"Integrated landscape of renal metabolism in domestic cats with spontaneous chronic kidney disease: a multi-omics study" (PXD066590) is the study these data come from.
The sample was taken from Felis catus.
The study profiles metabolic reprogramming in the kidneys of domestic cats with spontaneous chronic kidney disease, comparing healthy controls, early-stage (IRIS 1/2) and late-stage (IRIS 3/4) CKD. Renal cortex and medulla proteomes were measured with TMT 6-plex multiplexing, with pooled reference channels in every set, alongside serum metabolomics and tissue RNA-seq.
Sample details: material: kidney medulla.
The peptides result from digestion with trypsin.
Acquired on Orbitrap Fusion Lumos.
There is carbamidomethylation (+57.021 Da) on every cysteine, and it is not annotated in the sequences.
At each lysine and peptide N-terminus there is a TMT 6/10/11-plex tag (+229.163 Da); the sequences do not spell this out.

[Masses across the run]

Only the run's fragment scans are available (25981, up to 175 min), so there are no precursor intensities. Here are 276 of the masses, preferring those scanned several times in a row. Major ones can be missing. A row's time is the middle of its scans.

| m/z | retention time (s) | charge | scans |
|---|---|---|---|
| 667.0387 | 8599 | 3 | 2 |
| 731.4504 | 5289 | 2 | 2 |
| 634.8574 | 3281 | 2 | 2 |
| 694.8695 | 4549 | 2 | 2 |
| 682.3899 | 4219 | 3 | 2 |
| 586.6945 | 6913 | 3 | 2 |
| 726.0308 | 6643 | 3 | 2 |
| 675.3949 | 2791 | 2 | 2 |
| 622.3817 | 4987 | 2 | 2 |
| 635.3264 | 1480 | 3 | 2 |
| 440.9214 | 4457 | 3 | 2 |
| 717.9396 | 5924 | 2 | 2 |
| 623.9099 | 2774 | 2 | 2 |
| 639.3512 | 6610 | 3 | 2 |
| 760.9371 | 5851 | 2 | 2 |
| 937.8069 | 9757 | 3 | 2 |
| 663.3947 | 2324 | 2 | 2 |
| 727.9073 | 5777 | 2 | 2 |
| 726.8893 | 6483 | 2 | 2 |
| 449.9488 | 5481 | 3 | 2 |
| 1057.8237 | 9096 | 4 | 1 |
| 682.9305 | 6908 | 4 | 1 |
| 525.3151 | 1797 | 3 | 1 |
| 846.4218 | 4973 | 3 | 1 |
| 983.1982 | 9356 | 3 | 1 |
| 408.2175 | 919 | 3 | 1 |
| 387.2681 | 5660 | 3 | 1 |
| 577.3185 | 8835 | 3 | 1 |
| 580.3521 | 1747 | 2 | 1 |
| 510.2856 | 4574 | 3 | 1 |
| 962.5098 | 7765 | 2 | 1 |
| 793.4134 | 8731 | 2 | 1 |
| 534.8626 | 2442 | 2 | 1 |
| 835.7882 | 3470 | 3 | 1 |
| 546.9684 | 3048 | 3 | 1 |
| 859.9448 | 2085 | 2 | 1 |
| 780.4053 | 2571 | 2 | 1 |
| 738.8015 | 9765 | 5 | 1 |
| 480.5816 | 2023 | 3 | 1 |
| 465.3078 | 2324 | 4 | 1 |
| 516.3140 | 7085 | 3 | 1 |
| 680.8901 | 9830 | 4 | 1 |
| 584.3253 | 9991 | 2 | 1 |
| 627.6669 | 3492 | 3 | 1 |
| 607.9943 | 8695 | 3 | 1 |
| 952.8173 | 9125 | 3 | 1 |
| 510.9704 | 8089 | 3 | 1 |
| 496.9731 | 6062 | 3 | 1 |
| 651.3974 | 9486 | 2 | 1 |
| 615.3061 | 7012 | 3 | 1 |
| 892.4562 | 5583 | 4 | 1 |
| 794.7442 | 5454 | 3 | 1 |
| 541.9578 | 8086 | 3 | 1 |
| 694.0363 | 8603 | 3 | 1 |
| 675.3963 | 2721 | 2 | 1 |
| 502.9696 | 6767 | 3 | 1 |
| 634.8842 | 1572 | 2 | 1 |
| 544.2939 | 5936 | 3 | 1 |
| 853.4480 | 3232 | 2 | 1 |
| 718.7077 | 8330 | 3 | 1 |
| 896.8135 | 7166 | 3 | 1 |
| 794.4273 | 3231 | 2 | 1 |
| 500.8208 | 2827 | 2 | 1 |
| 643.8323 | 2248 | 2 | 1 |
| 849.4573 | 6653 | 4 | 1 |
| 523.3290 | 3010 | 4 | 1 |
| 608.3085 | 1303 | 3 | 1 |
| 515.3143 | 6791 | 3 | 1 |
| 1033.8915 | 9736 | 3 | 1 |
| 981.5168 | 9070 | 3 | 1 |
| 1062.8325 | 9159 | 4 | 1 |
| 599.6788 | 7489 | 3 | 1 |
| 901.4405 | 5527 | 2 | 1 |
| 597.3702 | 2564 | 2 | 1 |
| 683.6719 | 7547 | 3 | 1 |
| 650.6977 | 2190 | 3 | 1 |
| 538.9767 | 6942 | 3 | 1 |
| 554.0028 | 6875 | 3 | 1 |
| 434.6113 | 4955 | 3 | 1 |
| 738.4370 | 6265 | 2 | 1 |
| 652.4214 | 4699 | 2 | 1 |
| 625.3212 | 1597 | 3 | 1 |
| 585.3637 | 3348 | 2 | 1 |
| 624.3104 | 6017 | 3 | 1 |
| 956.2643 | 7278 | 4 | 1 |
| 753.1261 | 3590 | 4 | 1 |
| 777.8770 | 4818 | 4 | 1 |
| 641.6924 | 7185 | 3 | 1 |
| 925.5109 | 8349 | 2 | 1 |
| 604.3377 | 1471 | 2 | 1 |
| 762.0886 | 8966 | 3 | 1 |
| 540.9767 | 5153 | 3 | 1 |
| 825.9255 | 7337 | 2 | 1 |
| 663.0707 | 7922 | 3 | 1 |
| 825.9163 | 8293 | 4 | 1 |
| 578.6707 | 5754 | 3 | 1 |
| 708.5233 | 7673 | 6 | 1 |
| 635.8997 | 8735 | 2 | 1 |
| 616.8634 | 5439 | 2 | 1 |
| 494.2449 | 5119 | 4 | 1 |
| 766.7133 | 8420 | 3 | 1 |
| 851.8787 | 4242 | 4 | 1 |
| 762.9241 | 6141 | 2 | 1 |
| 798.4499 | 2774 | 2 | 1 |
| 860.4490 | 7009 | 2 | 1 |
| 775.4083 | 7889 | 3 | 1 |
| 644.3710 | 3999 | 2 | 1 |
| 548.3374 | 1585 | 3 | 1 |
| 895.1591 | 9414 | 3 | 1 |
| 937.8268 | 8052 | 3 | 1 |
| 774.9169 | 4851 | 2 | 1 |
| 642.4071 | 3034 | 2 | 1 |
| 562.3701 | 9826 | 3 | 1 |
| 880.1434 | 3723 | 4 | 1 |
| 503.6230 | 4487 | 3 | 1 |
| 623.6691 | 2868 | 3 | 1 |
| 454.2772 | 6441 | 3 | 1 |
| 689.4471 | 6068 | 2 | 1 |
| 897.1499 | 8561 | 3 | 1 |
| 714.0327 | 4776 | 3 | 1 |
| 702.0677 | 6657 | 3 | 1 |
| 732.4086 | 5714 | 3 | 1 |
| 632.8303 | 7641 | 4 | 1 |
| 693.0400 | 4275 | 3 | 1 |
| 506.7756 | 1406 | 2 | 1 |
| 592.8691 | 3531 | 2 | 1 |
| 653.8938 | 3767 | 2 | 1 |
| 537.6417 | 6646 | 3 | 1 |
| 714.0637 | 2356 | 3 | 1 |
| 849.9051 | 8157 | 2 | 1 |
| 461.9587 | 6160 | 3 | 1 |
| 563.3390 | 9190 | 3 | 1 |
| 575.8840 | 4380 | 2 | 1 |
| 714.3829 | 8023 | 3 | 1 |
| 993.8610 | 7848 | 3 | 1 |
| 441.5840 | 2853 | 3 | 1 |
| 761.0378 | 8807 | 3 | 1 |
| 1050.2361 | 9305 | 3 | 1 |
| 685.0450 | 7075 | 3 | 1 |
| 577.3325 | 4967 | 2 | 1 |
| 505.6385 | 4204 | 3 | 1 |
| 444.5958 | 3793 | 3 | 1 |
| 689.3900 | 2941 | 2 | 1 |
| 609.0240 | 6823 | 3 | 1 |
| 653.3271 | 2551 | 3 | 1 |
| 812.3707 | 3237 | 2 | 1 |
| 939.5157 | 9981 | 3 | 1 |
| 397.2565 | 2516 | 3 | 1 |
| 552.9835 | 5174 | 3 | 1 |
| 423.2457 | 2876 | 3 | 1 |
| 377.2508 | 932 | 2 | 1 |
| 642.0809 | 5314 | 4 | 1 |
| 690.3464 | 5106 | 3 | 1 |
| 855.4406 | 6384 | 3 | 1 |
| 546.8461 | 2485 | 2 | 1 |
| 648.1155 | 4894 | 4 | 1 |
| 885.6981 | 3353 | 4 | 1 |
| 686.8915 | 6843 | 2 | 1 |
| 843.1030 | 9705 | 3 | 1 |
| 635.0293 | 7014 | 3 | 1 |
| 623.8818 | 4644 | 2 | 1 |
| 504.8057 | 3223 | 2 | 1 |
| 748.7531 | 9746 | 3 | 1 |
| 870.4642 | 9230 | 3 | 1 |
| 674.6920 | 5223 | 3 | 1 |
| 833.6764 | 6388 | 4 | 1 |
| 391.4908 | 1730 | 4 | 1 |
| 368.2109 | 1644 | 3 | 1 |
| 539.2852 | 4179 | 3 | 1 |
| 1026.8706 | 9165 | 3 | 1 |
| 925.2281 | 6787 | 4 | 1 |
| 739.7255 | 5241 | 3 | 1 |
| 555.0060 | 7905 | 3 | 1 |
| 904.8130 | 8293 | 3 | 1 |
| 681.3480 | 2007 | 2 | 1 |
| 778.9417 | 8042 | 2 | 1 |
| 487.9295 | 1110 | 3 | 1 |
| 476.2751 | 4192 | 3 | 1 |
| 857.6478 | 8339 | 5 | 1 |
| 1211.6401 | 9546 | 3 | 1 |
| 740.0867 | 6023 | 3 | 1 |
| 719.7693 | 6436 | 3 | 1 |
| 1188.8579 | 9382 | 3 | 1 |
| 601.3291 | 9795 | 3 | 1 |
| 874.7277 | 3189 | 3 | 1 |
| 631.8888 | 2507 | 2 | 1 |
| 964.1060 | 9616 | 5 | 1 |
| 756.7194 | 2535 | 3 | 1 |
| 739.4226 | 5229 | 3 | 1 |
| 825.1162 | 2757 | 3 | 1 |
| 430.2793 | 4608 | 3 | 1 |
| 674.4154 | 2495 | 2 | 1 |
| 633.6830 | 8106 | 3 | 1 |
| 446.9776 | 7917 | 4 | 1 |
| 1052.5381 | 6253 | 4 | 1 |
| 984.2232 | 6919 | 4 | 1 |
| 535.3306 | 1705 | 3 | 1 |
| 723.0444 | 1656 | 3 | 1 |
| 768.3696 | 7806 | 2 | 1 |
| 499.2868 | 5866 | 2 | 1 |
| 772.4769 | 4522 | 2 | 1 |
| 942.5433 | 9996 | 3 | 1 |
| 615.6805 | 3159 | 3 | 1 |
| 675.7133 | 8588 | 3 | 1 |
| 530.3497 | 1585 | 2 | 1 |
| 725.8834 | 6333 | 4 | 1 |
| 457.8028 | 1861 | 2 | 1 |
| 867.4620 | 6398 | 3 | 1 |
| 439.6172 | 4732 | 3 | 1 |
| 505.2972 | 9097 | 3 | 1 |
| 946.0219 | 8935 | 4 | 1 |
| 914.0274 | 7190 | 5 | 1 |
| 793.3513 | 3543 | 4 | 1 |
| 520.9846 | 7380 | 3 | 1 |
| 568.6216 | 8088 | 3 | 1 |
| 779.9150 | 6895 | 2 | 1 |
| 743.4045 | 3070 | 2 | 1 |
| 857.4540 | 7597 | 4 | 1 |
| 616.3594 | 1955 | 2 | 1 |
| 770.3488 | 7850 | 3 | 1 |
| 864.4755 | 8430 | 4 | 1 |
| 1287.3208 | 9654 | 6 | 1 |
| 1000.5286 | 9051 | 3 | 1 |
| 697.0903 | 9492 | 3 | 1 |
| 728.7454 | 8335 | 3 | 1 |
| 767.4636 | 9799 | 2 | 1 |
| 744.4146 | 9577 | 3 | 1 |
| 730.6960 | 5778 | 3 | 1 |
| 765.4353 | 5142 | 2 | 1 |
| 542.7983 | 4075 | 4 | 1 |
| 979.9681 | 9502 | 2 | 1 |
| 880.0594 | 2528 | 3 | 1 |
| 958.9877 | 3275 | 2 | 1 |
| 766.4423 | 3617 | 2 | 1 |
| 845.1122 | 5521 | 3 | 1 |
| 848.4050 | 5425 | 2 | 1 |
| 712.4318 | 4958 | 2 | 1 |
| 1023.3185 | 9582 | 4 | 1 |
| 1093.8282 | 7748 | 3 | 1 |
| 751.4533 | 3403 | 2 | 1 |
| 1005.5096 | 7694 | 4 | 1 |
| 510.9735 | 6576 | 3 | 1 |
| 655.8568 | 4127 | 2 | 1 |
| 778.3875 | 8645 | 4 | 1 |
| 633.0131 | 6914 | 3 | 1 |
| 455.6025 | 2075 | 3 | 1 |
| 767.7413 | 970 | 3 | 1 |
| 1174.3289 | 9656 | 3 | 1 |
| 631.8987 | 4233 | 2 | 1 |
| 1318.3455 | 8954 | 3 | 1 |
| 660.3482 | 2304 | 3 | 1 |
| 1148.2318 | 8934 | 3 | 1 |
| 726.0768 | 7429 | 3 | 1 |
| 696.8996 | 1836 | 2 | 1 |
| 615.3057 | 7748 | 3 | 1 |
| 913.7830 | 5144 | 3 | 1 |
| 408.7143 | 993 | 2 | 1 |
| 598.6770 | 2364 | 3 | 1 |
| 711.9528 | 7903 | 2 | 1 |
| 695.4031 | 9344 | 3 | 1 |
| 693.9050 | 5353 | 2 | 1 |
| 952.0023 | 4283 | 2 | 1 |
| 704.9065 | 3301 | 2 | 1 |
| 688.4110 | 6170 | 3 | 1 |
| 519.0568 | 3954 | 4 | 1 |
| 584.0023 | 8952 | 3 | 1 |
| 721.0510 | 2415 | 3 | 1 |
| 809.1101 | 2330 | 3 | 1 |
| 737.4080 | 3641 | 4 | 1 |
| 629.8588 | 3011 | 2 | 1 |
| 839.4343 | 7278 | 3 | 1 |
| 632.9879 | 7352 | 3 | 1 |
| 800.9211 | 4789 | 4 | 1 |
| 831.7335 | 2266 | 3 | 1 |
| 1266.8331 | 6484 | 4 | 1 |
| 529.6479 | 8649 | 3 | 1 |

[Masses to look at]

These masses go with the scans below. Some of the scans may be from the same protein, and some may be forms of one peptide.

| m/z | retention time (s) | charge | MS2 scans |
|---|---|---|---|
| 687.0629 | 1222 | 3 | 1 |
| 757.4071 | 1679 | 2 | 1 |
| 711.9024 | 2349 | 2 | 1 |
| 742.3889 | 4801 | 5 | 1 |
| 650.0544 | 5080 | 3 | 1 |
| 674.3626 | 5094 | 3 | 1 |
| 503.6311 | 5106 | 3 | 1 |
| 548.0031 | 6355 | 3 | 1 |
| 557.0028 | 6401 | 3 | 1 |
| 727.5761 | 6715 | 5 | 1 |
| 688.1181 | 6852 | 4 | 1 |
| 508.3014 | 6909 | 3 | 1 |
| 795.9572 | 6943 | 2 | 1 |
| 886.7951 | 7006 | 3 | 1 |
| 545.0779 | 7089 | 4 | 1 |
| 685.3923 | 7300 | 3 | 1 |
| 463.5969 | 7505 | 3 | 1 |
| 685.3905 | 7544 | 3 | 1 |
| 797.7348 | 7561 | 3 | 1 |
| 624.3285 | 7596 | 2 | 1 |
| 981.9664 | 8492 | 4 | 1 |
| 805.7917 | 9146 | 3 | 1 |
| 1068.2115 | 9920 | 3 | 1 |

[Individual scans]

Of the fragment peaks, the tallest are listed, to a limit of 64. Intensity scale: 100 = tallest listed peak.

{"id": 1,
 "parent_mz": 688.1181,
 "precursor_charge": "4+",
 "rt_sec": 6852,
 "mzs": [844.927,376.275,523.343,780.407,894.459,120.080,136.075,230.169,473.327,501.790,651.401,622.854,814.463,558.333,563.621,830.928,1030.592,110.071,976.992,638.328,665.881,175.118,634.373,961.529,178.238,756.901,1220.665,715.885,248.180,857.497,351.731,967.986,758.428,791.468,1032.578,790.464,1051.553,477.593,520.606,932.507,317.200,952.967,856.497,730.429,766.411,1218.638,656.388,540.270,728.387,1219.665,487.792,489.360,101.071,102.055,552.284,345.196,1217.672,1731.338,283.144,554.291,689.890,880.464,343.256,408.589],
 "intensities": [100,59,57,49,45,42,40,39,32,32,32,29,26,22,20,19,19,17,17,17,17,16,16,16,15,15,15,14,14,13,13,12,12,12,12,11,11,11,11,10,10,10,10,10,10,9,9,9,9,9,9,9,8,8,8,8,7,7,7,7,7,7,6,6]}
Sequence: KDYHIEEGEEVFYQFK picked at isotope +1, probability 0.99
From: 3-hydroxyanthranilate 3,4-dioxygenase (HAAO, A0ABI7XLV2)
Identified fragments:
101.071  immonium Q
102.055  immonium E
110.071  immonium H
120.080  immonium F
136.075  immonium Y
230.169  whole tag
351.731  b2 2+
376.275  y1
477.593  b8 3+
501.790  b4 2+
520.606  b9 3+
523.343  y2
558.333  b5 2+
563.621  b10 3+
622.854  b6 2+
634.373  y3-NH3
651.401  y3
715.885  b8 2+
780.407  b9 2+
814.463  y4
844.927  b10 2+
894.459  b11 2+
961.529  y5
967.986  b12 2+

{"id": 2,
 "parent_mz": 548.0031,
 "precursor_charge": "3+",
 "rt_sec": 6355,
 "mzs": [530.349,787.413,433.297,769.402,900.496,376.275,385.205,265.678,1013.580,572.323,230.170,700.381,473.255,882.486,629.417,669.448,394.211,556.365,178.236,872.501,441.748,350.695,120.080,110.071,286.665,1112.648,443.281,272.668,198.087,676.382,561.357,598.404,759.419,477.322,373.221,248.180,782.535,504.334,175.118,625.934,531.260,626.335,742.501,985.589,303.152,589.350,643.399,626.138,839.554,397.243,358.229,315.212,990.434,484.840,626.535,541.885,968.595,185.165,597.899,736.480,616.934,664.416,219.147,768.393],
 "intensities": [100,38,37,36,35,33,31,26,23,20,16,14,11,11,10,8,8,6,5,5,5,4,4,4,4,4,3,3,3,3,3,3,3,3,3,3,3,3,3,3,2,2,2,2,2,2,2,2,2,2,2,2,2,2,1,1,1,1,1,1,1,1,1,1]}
Sequence: QDVQSLLVPGK, probability 0.99
From: Saccharopine dehydrogenase (NAD(+), L-glutamate-forming) (AASS, A0ABI7W0N0)
Identified fragments:
230.170  whole tag
265.678  y3 2+
315.212  y4 2+
358.229  b1
376.275  y1
433.297  y2
473.255  b2
530.349  y3
572.323  b3
629.417  y4
700.381  b4
742.501  y5
759.419  a5
769.402  b5-H2O
787.413  b5
872.501  a6
882.486  b6-H2O
900.496  b6
985.589  a7
1013.580  b7
1112.648  b8
Likely interfering peptide: NVLLLGEDGAGK, 3+, precursor 548.66. Ions: b2 443.281, y3 504.334, b3 556.365, y4 561.357, b4 669.448, y5 676.382, b5 782.535, b6 839.554, b7 968.595

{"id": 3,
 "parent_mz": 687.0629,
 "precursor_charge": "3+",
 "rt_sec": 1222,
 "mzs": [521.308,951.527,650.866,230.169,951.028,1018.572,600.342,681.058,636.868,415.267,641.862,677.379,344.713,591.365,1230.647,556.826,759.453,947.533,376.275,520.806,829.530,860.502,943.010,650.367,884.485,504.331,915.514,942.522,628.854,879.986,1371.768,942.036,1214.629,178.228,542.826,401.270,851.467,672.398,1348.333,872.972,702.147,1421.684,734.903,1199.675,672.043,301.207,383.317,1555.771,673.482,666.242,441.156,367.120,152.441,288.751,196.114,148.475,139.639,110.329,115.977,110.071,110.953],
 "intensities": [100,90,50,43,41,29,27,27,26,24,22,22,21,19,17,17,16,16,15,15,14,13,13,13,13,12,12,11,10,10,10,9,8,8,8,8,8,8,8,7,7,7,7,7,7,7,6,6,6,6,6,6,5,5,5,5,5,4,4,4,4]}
Sequence: AGKNPDASTAPSQK, probability 0.99
From: Uncharacterized protein (H1-8, A0ABI7Y2M8)
Identified fragments:
230.169  whole tag
301.207  b1
344.713  y4 2+
376.275  y1
415.267  b4 2+
504.331  y2
521.308  b6 2+
556.826  b7 2+
591.365  y3
600.342  b8 2+
641.862  b9-H2O 2+
650.866  b9 2+
677.379  b10-H2O 2+
681.058  precursor-H2O 3+
734.903  b11 2+
759.453  y5
829.530  b4
860.502  y6
879.986  y13 2+
947.533  y7
1018.572  y8
1199.675  b8
1230.647  y10
1371.768  b10

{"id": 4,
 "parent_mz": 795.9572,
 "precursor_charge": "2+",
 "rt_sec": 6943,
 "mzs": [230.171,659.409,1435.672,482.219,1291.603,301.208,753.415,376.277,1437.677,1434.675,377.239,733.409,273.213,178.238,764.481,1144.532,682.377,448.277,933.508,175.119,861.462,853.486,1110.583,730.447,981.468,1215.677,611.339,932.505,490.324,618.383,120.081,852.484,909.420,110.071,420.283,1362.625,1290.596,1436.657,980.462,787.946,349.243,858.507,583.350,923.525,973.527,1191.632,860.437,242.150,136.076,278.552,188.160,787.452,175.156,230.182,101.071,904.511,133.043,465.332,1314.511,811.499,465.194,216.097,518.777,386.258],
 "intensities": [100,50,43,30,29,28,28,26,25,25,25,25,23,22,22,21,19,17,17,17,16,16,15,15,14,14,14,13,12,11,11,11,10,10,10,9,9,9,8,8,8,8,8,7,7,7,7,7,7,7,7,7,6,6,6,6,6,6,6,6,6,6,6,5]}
Sequence: FLQDQAPWK, probability 0.99
From: NADH dehydrogenase [ubiquinone] 1 beta subcomplex subunit 6 (NDUFB6, A0ABI7X971)
Identified fragments:
101.071  immonium Q
120.081  immonium F
230.171  whole tag
349.243  a1
376.277  y1
377.239  b1
490.324  b2
618.383  b3
659.409  y3
730.447  y4
733.409  b4
787.452  precursor-NH3 2+
787.946  precursor-NH3 2+ isotope
858.507  y5
861.462  b5
904.511  a6
932.505  b6
973.527  y6
Likely interfering peptide: AFYAAVAADCFR, 2+, precursor 795.90. Ions: y1 175.119, b2 448.277, y3 482.219, b3 611.339, b4 682.377, b5 753.415, b6 852.484, b7 923.525, y9 980.462, y11 1290.596

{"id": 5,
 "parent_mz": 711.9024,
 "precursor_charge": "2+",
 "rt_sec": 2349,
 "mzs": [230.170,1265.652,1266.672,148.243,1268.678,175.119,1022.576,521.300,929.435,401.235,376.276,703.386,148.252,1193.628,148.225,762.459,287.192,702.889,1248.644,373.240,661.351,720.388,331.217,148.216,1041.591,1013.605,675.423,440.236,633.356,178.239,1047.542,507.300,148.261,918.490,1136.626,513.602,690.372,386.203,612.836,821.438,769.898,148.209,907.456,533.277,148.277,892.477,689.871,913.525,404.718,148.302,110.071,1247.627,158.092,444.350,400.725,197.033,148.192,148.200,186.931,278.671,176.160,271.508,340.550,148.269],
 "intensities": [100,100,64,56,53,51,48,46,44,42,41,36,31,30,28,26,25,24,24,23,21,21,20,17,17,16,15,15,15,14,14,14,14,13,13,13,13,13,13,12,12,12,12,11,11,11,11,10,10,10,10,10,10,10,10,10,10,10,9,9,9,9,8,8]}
Sequence: GNPYSGLEK, probability 0.99
From: Anoctamin (ANO6, A0ABI8AKQ5)
Identified fragments:
230.170  whole tag
287.192  b1
373.240  a2
376.276  y1
401.235  b2
633.356  a4
661.351  b4
675.423  y4
703.386  precursor-NH3 2+
762.459  y5
918.490  b7
1022.576  y7
1047.542  b8
1136.626  y8

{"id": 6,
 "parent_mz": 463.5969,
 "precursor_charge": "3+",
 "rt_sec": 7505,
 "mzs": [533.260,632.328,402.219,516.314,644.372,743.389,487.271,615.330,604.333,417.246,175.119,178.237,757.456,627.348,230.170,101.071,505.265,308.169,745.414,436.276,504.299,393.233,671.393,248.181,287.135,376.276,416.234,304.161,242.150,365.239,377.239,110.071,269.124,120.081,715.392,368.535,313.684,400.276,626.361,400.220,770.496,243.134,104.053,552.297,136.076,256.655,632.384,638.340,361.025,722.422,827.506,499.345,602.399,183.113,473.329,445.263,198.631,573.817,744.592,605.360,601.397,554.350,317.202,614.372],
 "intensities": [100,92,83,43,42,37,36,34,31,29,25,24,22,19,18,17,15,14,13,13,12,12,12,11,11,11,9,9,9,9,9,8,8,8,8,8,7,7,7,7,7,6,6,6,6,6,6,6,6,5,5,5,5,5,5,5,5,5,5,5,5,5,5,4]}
Sequence: GDMVLQVLER, probability 0.99
From: 3-hydroxyanthranilate 3,4-dioxygenase (HAAO, A0ABI7XLV2)
Identified fragments:
101.071  immonium Q
104.053  immonium M
175.119  y1
230.170  whole tag
242.150  int(LQ)
243.134  int(LE)
287.135  y2-NH3
304.161  y2
313.684  y5-H2O 2+
400.220  y3-NH3
402.219  b2
417.246  y3
505.265  a3
516.314  y4
533.260  b3
604.333  a4
626.361  y5-H2O
627.348  y5-NH3
632.328  b4
644.372  y5
745.414  b5
757.456  y6

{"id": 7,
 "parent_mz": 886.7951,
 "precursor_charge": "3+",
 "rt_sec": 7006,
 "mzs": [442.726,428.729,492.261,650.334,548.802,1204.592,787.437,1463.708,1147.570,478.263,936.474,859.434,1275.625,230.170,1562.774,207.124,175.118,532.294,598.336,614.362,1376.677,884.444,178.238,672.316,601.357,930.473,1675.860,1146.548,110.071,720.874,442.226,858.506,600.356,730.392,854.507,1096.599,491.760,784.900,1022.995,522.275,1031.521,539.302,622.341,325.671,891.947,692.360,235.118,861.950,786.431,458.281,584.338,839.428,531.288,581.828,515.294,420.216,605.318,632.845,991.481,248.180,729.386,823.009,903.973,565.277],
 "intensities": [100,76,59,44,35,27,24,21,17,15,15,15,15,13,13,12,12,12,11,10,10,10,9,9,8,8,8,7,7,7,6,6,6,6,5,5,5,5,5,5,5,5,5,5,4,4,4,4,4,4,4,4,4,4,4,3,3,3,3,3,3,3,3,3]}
Sequence: EYQPHVIVSTAGPNPFSTLTDR, probability 0.99
From: Class II aldolase/adducin N-terminal domain-containing protein (ADD1, A0ABI7ZW12)
Identified fragments:
110.071  immonium H
175.118  y1
207.124  int(PH-CO)
230.170  whole tag
235.118  int(PH)
420.216  y7 2+
442.726  b5 2+
492.261  b6 2+
522.275  b2
548.802  b7 2+
598.336  b8 2+
605.318  y5
622.341  a3
632.845  b9-H2O 2+
650.334  b3
692.360  y6
839.428  y7
861.950  b14 2+
884.444  b5
936.474  y8
1096.599  b7
1147.570  y10
1204.592  y11
1275.625  y12
1376.677  y13
1463.708  y14
1562.774  y15
1675.860  y16

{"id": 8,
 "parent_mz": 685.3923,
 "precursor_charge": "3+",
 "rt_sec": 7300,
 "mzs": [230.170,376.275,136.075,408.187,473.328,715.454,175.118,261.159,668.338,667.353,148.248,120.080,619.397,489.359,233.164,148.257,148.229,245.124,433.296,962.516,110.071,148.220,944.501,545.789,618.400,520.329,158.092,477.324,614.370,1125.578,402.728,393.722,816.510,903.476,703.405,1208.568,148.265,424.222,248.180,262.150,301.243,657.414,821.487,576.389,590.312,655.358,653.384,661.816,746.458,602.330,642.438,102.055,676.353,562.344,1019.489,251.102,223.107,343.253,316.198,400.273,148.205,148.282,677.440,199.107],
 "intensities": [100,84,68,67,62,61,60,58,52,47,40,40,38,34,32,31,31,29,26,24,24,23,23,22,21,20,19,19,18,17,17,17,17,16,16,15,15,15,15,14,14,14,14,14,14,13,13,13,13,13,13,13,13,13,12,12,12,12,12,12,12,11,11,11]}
Sequence: VNM[Oxidation]ITASYITPELK, probability 0.99
From: Saccharopine dehydrogenase (NAD(+), L-glutamate-forming) (AASS, A0ABI7W0N0)
Identified fragments:
102.055  immonium E
136.075  immonium Y
230.170  whole tag
301.243  a1
376.275  y1
489.359  y2
590.312  b3
618.400  y3
703.405  b4
715.454  y4
944.501  b7-H2O
962.516  b7
1125.578  b8

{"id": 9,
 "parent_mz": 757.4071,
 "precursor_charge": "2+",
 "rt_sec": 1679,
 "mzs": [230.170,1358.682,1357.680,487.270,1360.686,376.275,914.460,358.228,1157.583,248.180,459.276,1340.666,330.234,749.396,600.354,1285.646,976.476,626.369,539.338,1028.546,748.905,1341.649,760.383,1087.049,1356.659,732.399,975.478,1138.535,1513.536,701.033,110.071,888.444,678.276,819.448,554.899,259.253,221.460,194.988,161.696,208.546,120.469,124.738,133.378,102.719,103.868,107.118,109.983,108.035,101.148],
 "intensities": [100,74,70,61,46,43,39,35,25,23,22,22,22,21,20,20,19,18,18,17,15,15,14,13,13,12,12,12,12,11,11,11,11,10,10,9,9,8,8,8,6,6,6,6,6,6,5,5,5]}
Sequence: QEICQSYK, probability 0.99
From: Annexin (ANXA6, A0ABI7Y8N5)
Identified fragments:
230.170  whole tag
330.234  a1
358.228  b1
376.275  y1
459.276  a2
487.270  b2
539.338  y2
600.354  b3
626.369  y3
760.383  b4
888.444  b5
914.460  y5
975.478  b6
1138.535  b7

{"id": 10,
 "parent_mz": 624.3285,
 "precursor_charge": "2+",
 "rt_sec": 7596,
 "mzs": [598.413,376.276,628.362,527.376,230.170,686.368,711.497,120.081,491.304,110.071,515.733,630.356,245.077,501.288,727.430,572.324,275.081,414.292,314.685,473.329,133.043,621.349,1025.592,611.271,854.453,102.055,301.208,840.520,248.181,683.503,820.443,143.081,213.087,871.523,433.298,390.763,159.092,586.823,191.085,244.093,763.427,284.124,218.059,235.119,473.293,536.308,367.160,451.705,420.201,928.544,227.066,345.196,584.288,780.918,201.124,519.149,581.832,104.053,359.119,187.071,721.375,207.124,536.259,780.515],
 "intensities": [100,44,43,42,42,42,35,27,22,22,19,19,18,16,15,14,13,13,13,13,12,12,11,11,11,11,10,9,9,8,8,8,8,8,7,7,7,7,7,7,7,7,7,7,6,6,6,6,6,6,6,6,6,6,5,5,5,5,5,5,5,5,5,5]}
Sequence: ALLAICGGED, probability 0.99
From: Annexin (ANXA6, A0ABI7Y8N5)
Identified fragments:
102.055  immonium E
133.043  immonium C(cam)
230.170  whole tag
244.093  int(GGE)
245.077  y2-H2O
275.081  int(CGG)
301.208  b1
359.119  y4-H2O
414.292  b2
519.149  y5-H2O
527.376  b3
598.413  b4
683.503  a5
711.497  b5
871.523  b6
928.544  b7

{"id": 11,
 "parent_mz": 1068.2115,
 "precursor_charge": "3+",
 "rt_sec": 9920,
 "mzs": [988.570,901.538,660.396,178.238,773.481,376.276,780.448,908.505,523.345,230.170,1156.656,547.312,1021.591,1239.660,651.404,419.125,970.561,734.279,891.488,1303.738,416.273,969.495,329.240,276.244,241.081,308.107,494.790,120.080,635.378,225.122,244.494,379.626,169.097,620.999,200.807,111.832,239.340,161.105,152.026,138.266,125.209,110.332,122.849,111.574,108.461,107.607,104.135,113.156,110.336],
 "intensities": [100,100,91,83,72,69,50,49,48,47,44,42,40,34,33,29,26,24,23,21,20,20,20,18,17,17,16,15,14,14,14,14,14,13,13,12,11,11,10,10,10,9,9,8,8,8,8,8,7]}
Sequence: VSMILQSPAFCEELESMIQEQFK, probability 0.99
From: Class II aldolase/adducin N-terminal domain-containing protein (ADD1, A0ABI7ZW12)
Identified fragments:
120.080  immonium F
169.097  int(PA)
230.170  whole tag
308.107  int(FC)
329.240  b1
376.276  y1
416.273  b2
419.125  int(CEE)
523.345  y2
547.312  b3
651.404  y3
660.396  b4
734.279  int(PAFCEE)
773.481  b5
780.448  y4
901.538  b6
908.505  y5
970.561  b7-H2O
988.570  b7
1021.591  y6
1156.656  b9
1239.660  y8
1303.738  b10

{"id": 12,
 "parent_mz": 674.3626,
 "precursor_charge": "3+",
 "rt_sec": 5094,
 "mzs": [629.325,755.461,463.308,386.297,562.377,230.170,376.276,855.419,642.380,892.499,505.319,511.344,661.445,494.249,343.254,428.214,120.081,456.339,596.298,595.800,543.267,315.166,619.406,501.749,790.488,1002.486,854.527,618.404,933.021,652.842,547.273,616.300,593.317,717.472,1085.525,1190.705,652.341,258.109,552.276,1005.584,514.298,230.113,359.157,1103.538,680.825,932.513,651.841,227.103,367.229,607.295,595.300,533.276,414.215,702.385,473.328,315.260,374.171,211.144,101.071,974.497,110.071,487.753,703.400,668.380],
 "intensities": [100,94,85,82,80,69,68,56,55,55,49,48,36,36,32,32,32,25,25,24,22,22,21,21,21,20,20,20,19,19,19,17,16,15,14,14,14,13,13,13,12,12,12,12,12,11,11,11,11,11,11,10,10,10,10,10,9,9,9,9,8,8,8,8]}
Sequence: HFDPEFTQEVVSK, probability 0.99
From: Serum/glucocorticoid regulated kinase 2 (SGK2, A0ABI7YT59)
Identified fragments:
101.071  immonium Q
110.071  immonium H
120.081  immonium F
227.103  int(PE)
230.113  int(TQ)
230.170  whole tag
258.109  int(QE)
315.166  b3 2+
359.157  int(TQE)
367.229  b1
374.171  int(PEF)
376.276  y1
428.214  b5 2+
463.308  y2
501.749  b6 2+
514.298  b2
543.267  b7-H2O 2+
552.276  b7 2+
562.377  y3
607.295  b8-H2O 2+
616.300  b8 2+
629.325  b3
661.445  y4
680.825  b9 2+
790.488  y5
855.419  b5
974.497  a6
1002.486  b6
1085.525  b7-H2O
1103.538  b7

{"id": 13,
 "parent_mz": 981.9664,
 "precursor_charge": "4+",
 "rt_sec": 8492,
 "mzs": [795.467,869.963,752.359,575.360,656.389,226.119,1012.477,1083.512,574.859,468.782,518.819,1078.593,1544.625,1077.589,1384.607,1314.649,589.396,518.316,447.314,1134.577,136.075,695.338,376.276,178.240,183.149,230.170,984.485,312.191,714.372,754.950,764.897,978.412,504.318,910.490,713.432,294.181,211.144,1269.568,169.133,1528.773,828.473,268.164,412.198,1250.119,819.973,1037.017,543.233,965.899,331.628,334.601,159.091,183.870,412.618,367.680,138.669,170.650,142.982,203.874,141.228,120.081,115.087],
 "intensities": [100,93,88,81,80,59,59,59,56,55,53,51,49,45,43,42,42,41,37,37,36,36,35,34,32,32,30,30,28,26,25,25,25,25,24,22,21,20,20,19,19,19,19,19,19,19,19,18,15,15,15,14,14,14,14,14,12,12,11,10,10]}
Sequence: FCASGPYAGEDCPQWMVPITISTSEDPNHAK picked at isotope +1, probability 0.99
From: Aminopeptidase (NPEPPS, A0ABI7XWW4)
Identified fragments:
120.081  immonium F
136.075  immonium Y
159.091  immonium W
183.149  int(PI-CO)
211.144  int(PI)
226.119  int(PQ)
230.170  whole tag
294.181  int(PIT-H2O)
312.191  int(PIT)
376.276  y1
412.198  int(PQW)
447.314  y2
695.338  b4
714.372  y11 2+
752.359  b5
764.897  y12 2+
795.467  y5
869.963  y14 2+
910.490  y6
984.485  a7
1012.477  b7
1083.512  b8
1269.568  b10
1314.649  y10
1384.607  b11
1528.773  y12
1544.625  b12

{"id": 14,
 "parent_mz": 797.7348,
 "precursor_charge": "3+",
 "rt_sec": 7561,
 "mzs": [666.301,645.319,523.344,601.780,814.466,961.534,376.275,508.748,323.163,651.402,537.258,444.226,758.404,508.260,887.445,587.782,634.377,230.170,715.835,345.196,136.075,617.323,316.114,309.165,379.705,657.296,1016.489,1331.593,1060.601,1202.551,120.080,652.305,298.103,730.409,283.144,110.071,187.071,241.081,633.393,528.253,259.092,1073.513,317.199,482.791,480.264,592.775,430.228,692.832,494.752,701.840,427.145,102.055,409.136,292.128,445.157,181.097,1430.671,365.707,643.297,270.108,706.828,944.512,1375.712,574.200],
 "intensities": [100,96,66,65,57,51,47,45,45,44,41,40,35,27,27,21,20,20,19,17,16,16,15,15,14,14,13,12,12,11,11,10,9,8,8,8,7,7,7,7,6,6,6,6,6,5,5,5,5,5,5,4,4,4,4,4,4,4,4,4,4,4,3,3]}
Sequence: DYHIEEGEEVFYQFK, probability 0.99
From: 3-hydroxyanthranilate 3,4-dioxygenase (HAAO, A0ABI7XLV2)
Identified fragments:
102.055  immonium E
110.071  immonium H
120.080  immonium F
136.075  immonium Y
187.071  int(EG)
230.170  whole tag
241.081  int(EE-H2O)
259.092  int(EE)
292.128  int(YQ)
298.103  int(EEG-H2O)
316.114  int(EEG)
317.199  a1
323.163  b3 2+
345.196  b1
376.275  y1
379.705  b4 2+
444.226  b5 2+
445.157  int(EEGE)
480.264  a2
508.260  b2
508.748  b6 2+
523.344  y2
528.253  b7-H2O 2+
537.258  b7 2+
592.775  b8-H2O 2+
601.780  b8 2+
617.323  a3
633.393  y3-H2O
634.377  y3-NH3
645.319  b3
651.402  y3
657.296  b9-H2O 2+
666.301  b9 2+
706.828  b10-H2O 2+
715.835  b10 2+
730.409  a4
758.404  b4
814.466  y4
887.445  b5
944.512  y5-NH3
961.534  y5
1016.489  b6
1060.601  y6
1073.513  b7
1202.551  b8
1331.593  b9
1375.712  y9
1430.671  b10

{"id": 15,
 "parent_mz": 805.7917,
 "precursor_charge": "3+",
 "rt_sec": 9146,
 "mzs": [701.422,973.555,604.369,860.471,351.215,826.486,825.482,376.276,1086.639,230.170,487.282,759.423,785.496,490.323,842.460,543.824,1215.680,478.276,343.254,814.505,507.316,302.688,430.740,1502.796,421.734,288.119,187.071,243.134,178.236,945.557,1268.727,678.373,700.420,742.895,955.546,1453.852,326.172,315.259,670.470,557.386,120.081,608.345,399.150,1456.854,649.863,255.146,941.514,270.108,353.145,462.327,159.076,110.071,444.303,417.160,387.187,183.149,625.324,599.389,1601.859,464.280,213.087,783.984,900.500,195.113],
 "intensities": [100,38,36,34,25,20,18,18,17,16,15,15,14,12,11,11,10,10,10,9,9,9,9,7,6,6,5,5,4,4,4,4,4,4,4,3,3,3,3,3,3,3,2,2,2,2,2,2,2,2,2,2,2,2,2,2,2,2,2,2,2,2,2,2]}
Sequence: IFPGDTILETGEVIPPMK, probability 0.99
From: NADH dehydrogenase [ubiquinone] 1 beta subcomplex subunit 6 (NDUFB6, A0ABI7X971)
Identified fragments:
120.081  immonium F
159.076  int(TG)
187.071  int(GE)
195.113  int(PP)
230.170  whole tag
243.134  int(LE)
270.108  int(PGD)
288.119  int(ETG)
302.688  y3 2+
315.259  a1
343.254  b1
351.215  y4 2+
376.276  y1
387.187  int(GDTI)
417.160  int(ETGE)
462.327  a2
490.323  b2
507.316  y2
604.369  y3
701.422  y4
759.423  b5
814.505  y5
842.460  b6-H2O
860.471  b6
945.557  a7
955.546  b7-H2O
973.555  b7
1086.639  b8
1215.680  b9
1502.796  b12
1601.859  b13

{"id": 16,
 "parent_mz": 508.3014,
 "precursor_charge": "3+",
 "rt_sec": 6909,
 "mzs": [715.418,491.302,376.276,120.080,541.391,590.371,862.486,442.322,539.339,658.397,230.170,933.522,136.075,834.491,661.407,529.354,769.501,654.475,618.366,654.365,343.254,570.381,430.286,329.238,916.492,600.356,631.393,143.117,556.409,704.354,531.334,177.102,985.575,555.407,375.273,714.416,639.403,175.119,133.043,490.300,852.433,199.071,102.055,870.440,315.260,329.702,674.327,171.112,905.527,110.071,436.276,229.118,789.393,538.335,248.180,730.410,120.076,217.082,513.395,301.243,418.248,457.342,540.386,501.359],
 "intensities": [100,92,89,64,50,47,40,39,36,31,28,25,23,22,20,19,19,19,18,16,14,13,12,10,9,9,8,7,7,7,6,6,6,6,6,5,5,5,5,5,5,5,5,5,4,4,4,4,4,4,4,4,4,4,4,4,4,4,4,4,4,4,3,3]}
Sequence: LSVEGFAVDK, probability 0.99
From: Aminopeptidase (NPEPPS, A0ABI7XWW4)
Identified fragments:
102.055  immonium E
120.080  immonium F
143.117  int(AV-CO)
171.112  int(AV)
229.118  int(VE)
230.170  whole tag
315.260  a1
343.254  b1
376.276  y1
430.286  b2
491.302  y2
501.359  a3
529.354  b3
590.371  y3
658.397  b4
661.407  y4
715.418  b5
834.491  a6
862.486  b6
905.527  a7
933.522  b7

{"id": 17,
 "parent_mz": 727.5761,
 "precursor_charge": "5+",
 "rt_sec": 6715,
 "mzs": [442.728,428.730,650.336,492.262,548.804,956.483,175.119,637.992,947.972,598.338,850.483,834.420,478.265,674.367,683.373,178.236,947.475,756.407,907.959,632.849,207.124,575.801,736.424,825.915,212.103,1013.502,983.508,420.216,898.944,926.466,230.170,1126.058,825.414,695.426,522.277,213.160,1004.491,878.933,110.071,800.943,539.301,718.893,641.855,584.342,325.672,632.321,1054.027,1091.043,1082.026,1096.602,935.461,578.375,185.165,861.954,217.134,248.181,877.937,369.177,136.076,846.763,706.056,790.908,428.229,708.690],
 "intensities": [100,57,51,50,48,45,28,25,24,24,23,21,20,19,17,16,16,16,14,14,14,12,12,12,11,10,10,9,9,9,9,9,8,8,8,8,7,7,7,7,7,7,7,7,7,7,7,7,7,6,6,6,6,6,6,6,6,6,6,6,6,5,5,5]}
Against scan 7, this peptide measures about 975.48 Da heavier. The peaks in common include that scan's b3, b5 2+, b6 2+, b7, b7 2+, b8 2+, b14 2+ and y1. Moved by the same mass, divided by the ion's charge: that scan's y7 2+ to 907.959 (y14 2+ here).
Sequence: EYQPHVIVSTAGPNPFSTLTDRELEEYRR, probability 0.99
From: Class II aldolase/adducin N-terminal domain-containing protein (ADD1, A0ABI7ZW12)
Identified fragments:
110.071  immonium H
136.076  immonium Y
175.119  y1
185.165  int(VI-CO)
212.103  int(PN)
213.160  int(VI)
230.170  whole tag
442.728  b5 2+
492.262  b6 2+
522.277  b2
548.804  b7 2+
575.801  y8 2+
598.338  b8 2+
632.321  b3-H2O
632.849  b9-H2O 2+
637.992  y15 3+
641.855  b9 2+
650.336  b3
683.373  b10-H2O 2+
718.893  b11-H2O 2+
756.407  b12 2+
790.908  y12 2+
825.414  y13-H2O 2+
825.915  y13-NH3 2+
834.420  y13 2+
846.763  y22 3+
861.954  b14 2+
898.944  y14-H2O 2+
907.959  y14 2+
947.475  y15-H2O 2+
947.972  y15-NH3 2+
956.483  y15 2+
983.508  b6
1004.491  y16-H2O 2+
1013.502  y16 2+
1082.026  y18-NH3 2+
1096.602  b7
1126.058  y19 2+

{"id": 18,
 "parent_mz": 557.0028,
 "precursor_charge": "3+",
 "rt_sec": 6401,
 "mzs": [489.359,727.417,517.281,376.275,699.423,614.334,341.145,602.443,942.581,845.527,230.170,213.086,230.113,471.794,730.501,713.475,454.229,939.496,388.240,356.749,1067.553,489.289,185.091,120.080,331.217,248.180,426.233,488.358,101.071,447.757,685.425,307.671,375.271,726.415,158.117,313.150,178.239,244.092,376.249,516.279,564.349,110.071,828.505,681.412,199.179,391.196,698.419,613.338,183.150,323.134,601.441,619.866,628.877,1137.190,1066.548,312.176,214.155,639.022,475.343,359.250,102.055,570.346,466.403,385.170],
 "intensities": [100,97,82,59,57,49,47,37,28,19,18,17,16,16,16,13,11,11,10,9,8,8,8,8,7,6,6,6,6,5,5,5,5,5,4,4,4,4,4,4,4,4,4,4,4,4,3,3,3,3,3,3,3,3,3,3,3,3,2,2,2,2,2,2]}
Sequence: TGEPIPDQLLK, probability 0.99
From: 3-hydroxyanthranilate 3,4-dioxygenase (HAAO, A0ABI7XLV2)
Identified fragments:
101.071  immonium Q
102.055  immonium E
185.091  int(PD-CO)
213.086  int(PD)
230.170  whole tag
244.092  int(DQ)
331.217  b1
341.145  int(PDQ)
359.250  y1-NH3
376.275  y1
388.240  b2
454.229  int(IPDQ)
471.794  y6 2+
489.289  a3
489.359  y2
517.281  b3
602.443  y3
614.334  b4
699.423  a5
713.475  y4-NH3
727.417  b5
730.501  y4
828.505  y5-NH3
845.527  y5
939.496  b7
942.581  y6
1067.553  b8

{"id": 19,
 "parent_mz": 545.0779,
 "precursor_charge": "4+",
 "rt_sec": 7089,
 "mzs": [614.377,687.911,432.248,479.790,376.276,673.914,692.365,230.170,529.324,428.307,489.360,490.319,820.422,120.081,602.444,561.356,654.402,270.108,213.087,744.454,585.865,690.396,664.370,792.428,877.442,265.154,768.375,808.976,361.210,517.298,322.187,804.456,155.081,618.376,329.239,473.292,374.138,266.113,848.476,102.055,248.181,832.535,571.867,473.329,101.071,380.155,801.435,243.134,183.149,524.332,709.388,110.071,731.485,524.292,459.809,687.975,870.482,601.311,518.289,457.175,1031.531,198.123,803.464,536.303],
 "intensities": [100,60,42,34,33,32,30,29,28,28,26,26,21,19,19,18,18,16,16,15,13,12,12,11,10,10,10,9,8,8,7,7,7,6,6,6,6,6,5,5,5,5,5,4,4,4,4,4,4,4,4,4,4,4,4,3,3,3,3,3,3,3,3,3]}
Sequence: KQQDVLGFLEANK, probability 0.99
From: SH3 domain-binding glutamic acid-rich-like protein 1 (SH3BGRL, A0ABI7VRT6)
Identified fragments:
101.071  immonium Q
102.055  immonium E
120.081  immonium F
230.170  whole tag
243.134  int(LE)
376.276  y1
473.292  y2-NH3
479.790  b4 2+
490.319  y2
529.324  b5 2+
561.356  y3
585.865  b6 2+
614.377  b7 2+
687.911  b8 2+
690.396  y4
744.454  b9 2+
808.976  b10 2+

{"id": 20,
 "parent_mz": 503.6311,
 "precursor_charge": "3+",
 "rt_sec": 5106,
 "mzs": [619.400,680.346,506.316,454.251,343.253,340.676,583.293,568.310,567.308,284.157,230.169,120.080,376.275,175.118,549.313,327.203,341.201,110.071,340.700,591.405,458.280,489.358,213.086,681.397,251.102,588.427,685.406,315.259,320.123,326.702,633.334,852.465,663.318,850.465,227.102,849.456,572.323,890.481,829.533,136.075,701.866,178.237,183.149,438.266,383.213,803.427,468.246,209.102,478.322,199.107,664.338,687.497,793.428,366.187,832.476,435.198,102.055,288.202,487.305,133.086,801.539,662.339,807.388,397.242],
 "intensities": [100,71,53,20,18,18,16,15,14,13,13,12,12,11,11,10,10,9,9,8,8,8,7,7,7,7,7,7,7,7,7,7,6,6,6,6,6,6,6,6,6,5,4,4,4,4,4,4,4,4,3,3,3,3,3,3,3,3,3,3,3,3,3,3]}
Sequence: IYIPLPEAHAR, probability 0.99
From: vesicle-fusing ATPase (VPS4B, A0ABI7X8V3)
Identified fragments:
102.055  immonium E
110.071  immonium H
136.075  immonium Y
175.118  y1
199.107  int(PE-CO)
209.102  int(AH)
227.102  int(PE)
230.169  whole tag
315.259  a1
340.676  y6 2+
343.253  b1
366.187  y3-NH3
383.213  y3
435.198  int(PEAH)
454.251  y4
478.322  a2
506.316  b2
583.293  y5
591.405  a3
619.400  b3
662.339  y6-H2O
663.318  y6-NH3
680.346  y6
793.428  y7
801.539  a5
829.533  b5
890.481  y8

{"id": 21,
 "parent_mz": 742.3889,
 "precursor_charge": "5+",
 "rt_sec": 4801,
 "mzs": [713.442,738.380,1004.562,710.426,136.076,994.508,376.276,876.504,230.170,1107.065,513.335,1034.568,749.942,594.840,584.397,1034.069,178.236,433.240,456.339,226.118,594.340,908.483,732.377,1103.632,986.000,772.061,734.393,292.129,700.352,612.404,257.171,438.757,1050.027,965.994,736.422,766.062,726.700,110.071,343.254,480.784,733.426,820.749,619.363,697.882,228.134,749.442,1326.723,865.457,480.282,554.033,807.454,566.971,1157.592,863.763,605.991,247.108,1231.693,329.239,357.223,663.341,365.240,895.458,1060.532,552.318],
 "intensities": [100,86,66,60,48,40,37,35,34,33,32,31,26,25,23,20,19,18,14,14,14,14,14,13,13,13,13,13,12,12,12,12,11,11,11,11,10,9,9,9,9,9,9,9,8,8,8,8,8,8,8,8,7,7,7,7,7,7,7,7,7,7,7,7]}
Sequence: ILQEYQVQYTPQGDSDN[Deamidated]GKENQTVHK, probability 0.75
From: glutaminase (GLS, A0ABI7ZHV7), if the peptide is right
Identified fragments:
110.071  immonium H
136.076  immonium Y
226.118  int(PQ)
228.134  int(QV)
230.170  whole tag
257.171  y2 2+
292.129  int(YQ)
343.254  b1
376.276  y1
456.339  b2
513.335  y2
584.397  b3
605.991  y12 3+
612.404  y3
663.341  y14 3+
713.442  b4
738.380  y16 3+
749.942  y9 2+
772.061  y17 3+
807.454  y10 2+
876.504  b5
908.483  y12 2+
965.994  y13 2+
986.000  y14-NH3 2+
994.508  y14 2+
1004.562  b6
1050.027  y15-NH3 2+
1103.632  b7
1107.065  y16 2+
1157.592  y17 2+
1231.693  b8

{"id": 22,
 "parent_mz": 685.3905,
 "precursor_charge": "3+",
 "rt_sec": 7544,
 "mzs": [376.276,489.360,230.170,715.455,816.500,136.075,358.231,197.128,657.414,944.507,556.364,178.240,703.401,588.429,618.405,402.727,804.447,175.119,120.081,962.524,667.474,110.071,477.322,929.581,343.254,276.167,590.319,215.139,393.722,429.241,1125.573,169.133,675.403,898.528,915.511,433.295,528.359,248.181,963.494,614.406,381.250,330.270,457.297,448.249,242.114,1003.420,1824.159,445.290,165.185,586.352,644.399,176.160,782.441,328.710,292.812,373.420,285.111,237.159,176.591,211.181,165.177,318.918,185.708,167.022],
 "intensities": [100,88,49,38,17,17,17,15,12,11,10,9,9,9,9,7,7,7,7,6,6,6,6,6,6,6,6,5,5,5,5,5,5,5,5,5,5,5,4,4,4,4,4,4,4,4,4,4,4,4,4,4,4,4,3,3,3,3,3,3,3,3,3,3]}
The same precursor as scan 8, but 4 min later. Shared peaks include scan 8's b3, b4, b7, b8, y1, y2, y3 and y4.
Sequence: VNM[Oxidation]ITASYITPELK, probability 0.99
From: Saccharopine dehydrogenase (NAD(+), L-glutamate-forming) (AASS, A0ABI7W0N0)
Identified fragments:
136.075  immonium Y
197.128  int(IT-H2O)
215.139  int(IT)
230.170  whole tag
358.231  y4 2+
376.276  y1
489.360  y2
590.319  b3
618.405  y3
675.403  a4
703.401  b4
715.455  y4
804.447  b5
816.500  y5
929.581  y6
944.507  b7-H2O
962.524  b7
1125.573  b8

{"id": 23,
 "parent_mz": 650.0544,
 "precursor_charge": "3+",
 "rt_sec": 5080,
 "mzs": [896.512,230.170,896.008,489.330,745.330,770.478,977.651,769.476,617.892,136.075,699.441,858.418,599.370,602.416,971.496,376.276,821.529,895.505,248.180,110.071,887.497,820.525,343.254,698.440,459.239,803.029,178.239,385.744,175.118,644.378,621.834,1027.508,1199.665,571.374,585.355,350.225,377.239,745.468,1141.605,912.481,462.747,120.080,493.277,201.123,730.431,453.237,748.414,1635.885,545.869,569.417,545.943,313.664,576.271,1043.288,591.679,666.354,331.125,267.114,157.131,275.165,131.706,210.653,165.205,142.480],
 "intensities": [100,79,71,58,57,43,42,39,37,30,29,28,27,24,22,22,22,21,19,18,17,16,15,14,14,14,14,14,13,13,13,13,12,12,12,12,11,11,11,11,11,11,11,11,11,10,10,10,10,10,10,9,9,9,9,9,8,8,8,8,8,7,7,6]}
Sequence: NDNGDLLPFKK, probability 0.99
From: 1-acylglycerol-3-phosphate O-acyltransferase (AGPAT2, A0ABI8A931)
Identified fragments:
120.080  immonium F
230.170  whole tag
376.276  y1
459.239  b2
489.330  y4 2+
545.869  y5 2+
602.416  y6 2+
644.378  precursor-NH3 3+
745.330  b5
745.468  y9 2+
858.418  b6
971.496  b7
977.651  y4

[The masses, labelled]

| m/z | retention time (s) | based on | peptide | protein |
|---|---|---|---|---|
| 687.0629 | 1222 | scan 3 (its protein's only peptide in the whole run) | AGKNPDASTAPSQK | H1-8 (rests on one peptide) |
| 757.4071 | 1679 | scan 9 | QEICQSYK | ANXA6 |
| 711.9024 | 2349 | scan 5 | GNPYSGLEK | ANO6 |
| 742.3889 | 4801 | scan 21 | ILQEYQVQYTPQGDSDN[Deamidated]GKENQTVHK (uncertain) | GLS, if the peptide is right |
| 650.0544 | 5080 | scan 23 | NDNGDLLPFKK | AGPAT2 |
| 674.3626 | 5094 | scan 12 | HFDPEFTQEVVSK | SGK2 |
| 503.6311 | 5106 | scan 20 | IYIPLPEAHAR | VPS4B |
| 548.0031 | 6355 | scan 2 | QDVQSLLVPGK | AASS |
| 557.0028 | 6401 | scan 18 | TGEPIPDQLLK | HAAO |
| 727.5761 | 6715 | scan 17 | EYQPHVIVSTAGPNPFSTLTDRELEEYRR | ADD1 |
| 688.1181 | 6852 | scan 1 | KDYHIEEGEEVFYQFK picked at isotope +1 | HAAO |
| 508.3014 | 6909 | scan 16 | LSVEGFAVDK | NPEPPS |
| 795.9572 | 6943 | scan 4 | FLQDQAPWK | NDUFB6 |
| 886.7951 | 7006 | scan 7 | EYQPHVIVSTAGPNPFSTLTDR | ADD1 |
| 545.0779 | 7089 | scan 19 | KQQDVLGFLEANK | SH3BGRL |
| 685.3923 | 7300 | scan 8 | VNM[Oxidation]ITASYITPELK | AASS |
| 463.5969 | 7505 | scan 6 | GDMVLQVLER | HAAO |
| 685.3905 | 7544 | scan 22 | VNM[Oxidation]ITASYITPELK | AASS |
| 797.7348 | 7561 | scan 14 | DYHIEEGEEVFYQFK | HAAO |
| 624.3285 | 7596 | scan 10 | ALLAICGGED | ANXA6 |
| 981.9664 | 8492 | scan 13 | FCASGPYAGEDCPQWMVPITISTSEDPNHAK picked at isotope +1 | NPEPPS |
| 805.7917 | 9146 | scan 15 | IFPGDTILETGEVIPPMK | NDUFB6 |
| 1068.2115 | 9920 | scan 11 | VSMILQSPAFCEELESMIQEQFK | ADD1 |

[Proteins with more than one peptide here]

- Scans 1, 6, 14 and 18: 4 peptides of 3-hydroxyanthranilate 3,4-dioxygenase (HAAO, A0ABI7XLV2). These scans cover residues 44-69 and 156-166 of its 261 residues.
- Scans 2, 8 and 22: 2 peptides of Saccharopine dehydrogenase (NAD(+), L-glutamate-forming) (AASS, A0ABI7W0N0). These scans cover residues 396-406 and 644-657 of its 999 residues.
- Scans 4 and 15: 2 peptides of NADH dehydrogenase [ubiquinone] 1 beta subcomplex subunit 6 (NDUFB6, A0ABI7X971). These scans cover residues 50-58 and 73-90 of its 97 residues.
- Scans 7, 11 and 17: 3 peptides of Class II aldolase/adducin N-terminal domain-containing protein (ADD1, A0ABI7ZW12). These scans cover residues 58-80 and 549-577 of its 739 residues.
- Scans 9 and 10: 2 peptides of Annexin (ANXA6, A0ABI7Y8N5). These scans cover residues 123-130 and 725-734 of its 734 residues.
- Scans 13 and 16: 2 peptides of Aminopeptidase (NPEPPS, A0ABI7XWW4). These scans cover residues 526-556 and 854-863 of its 919 residues.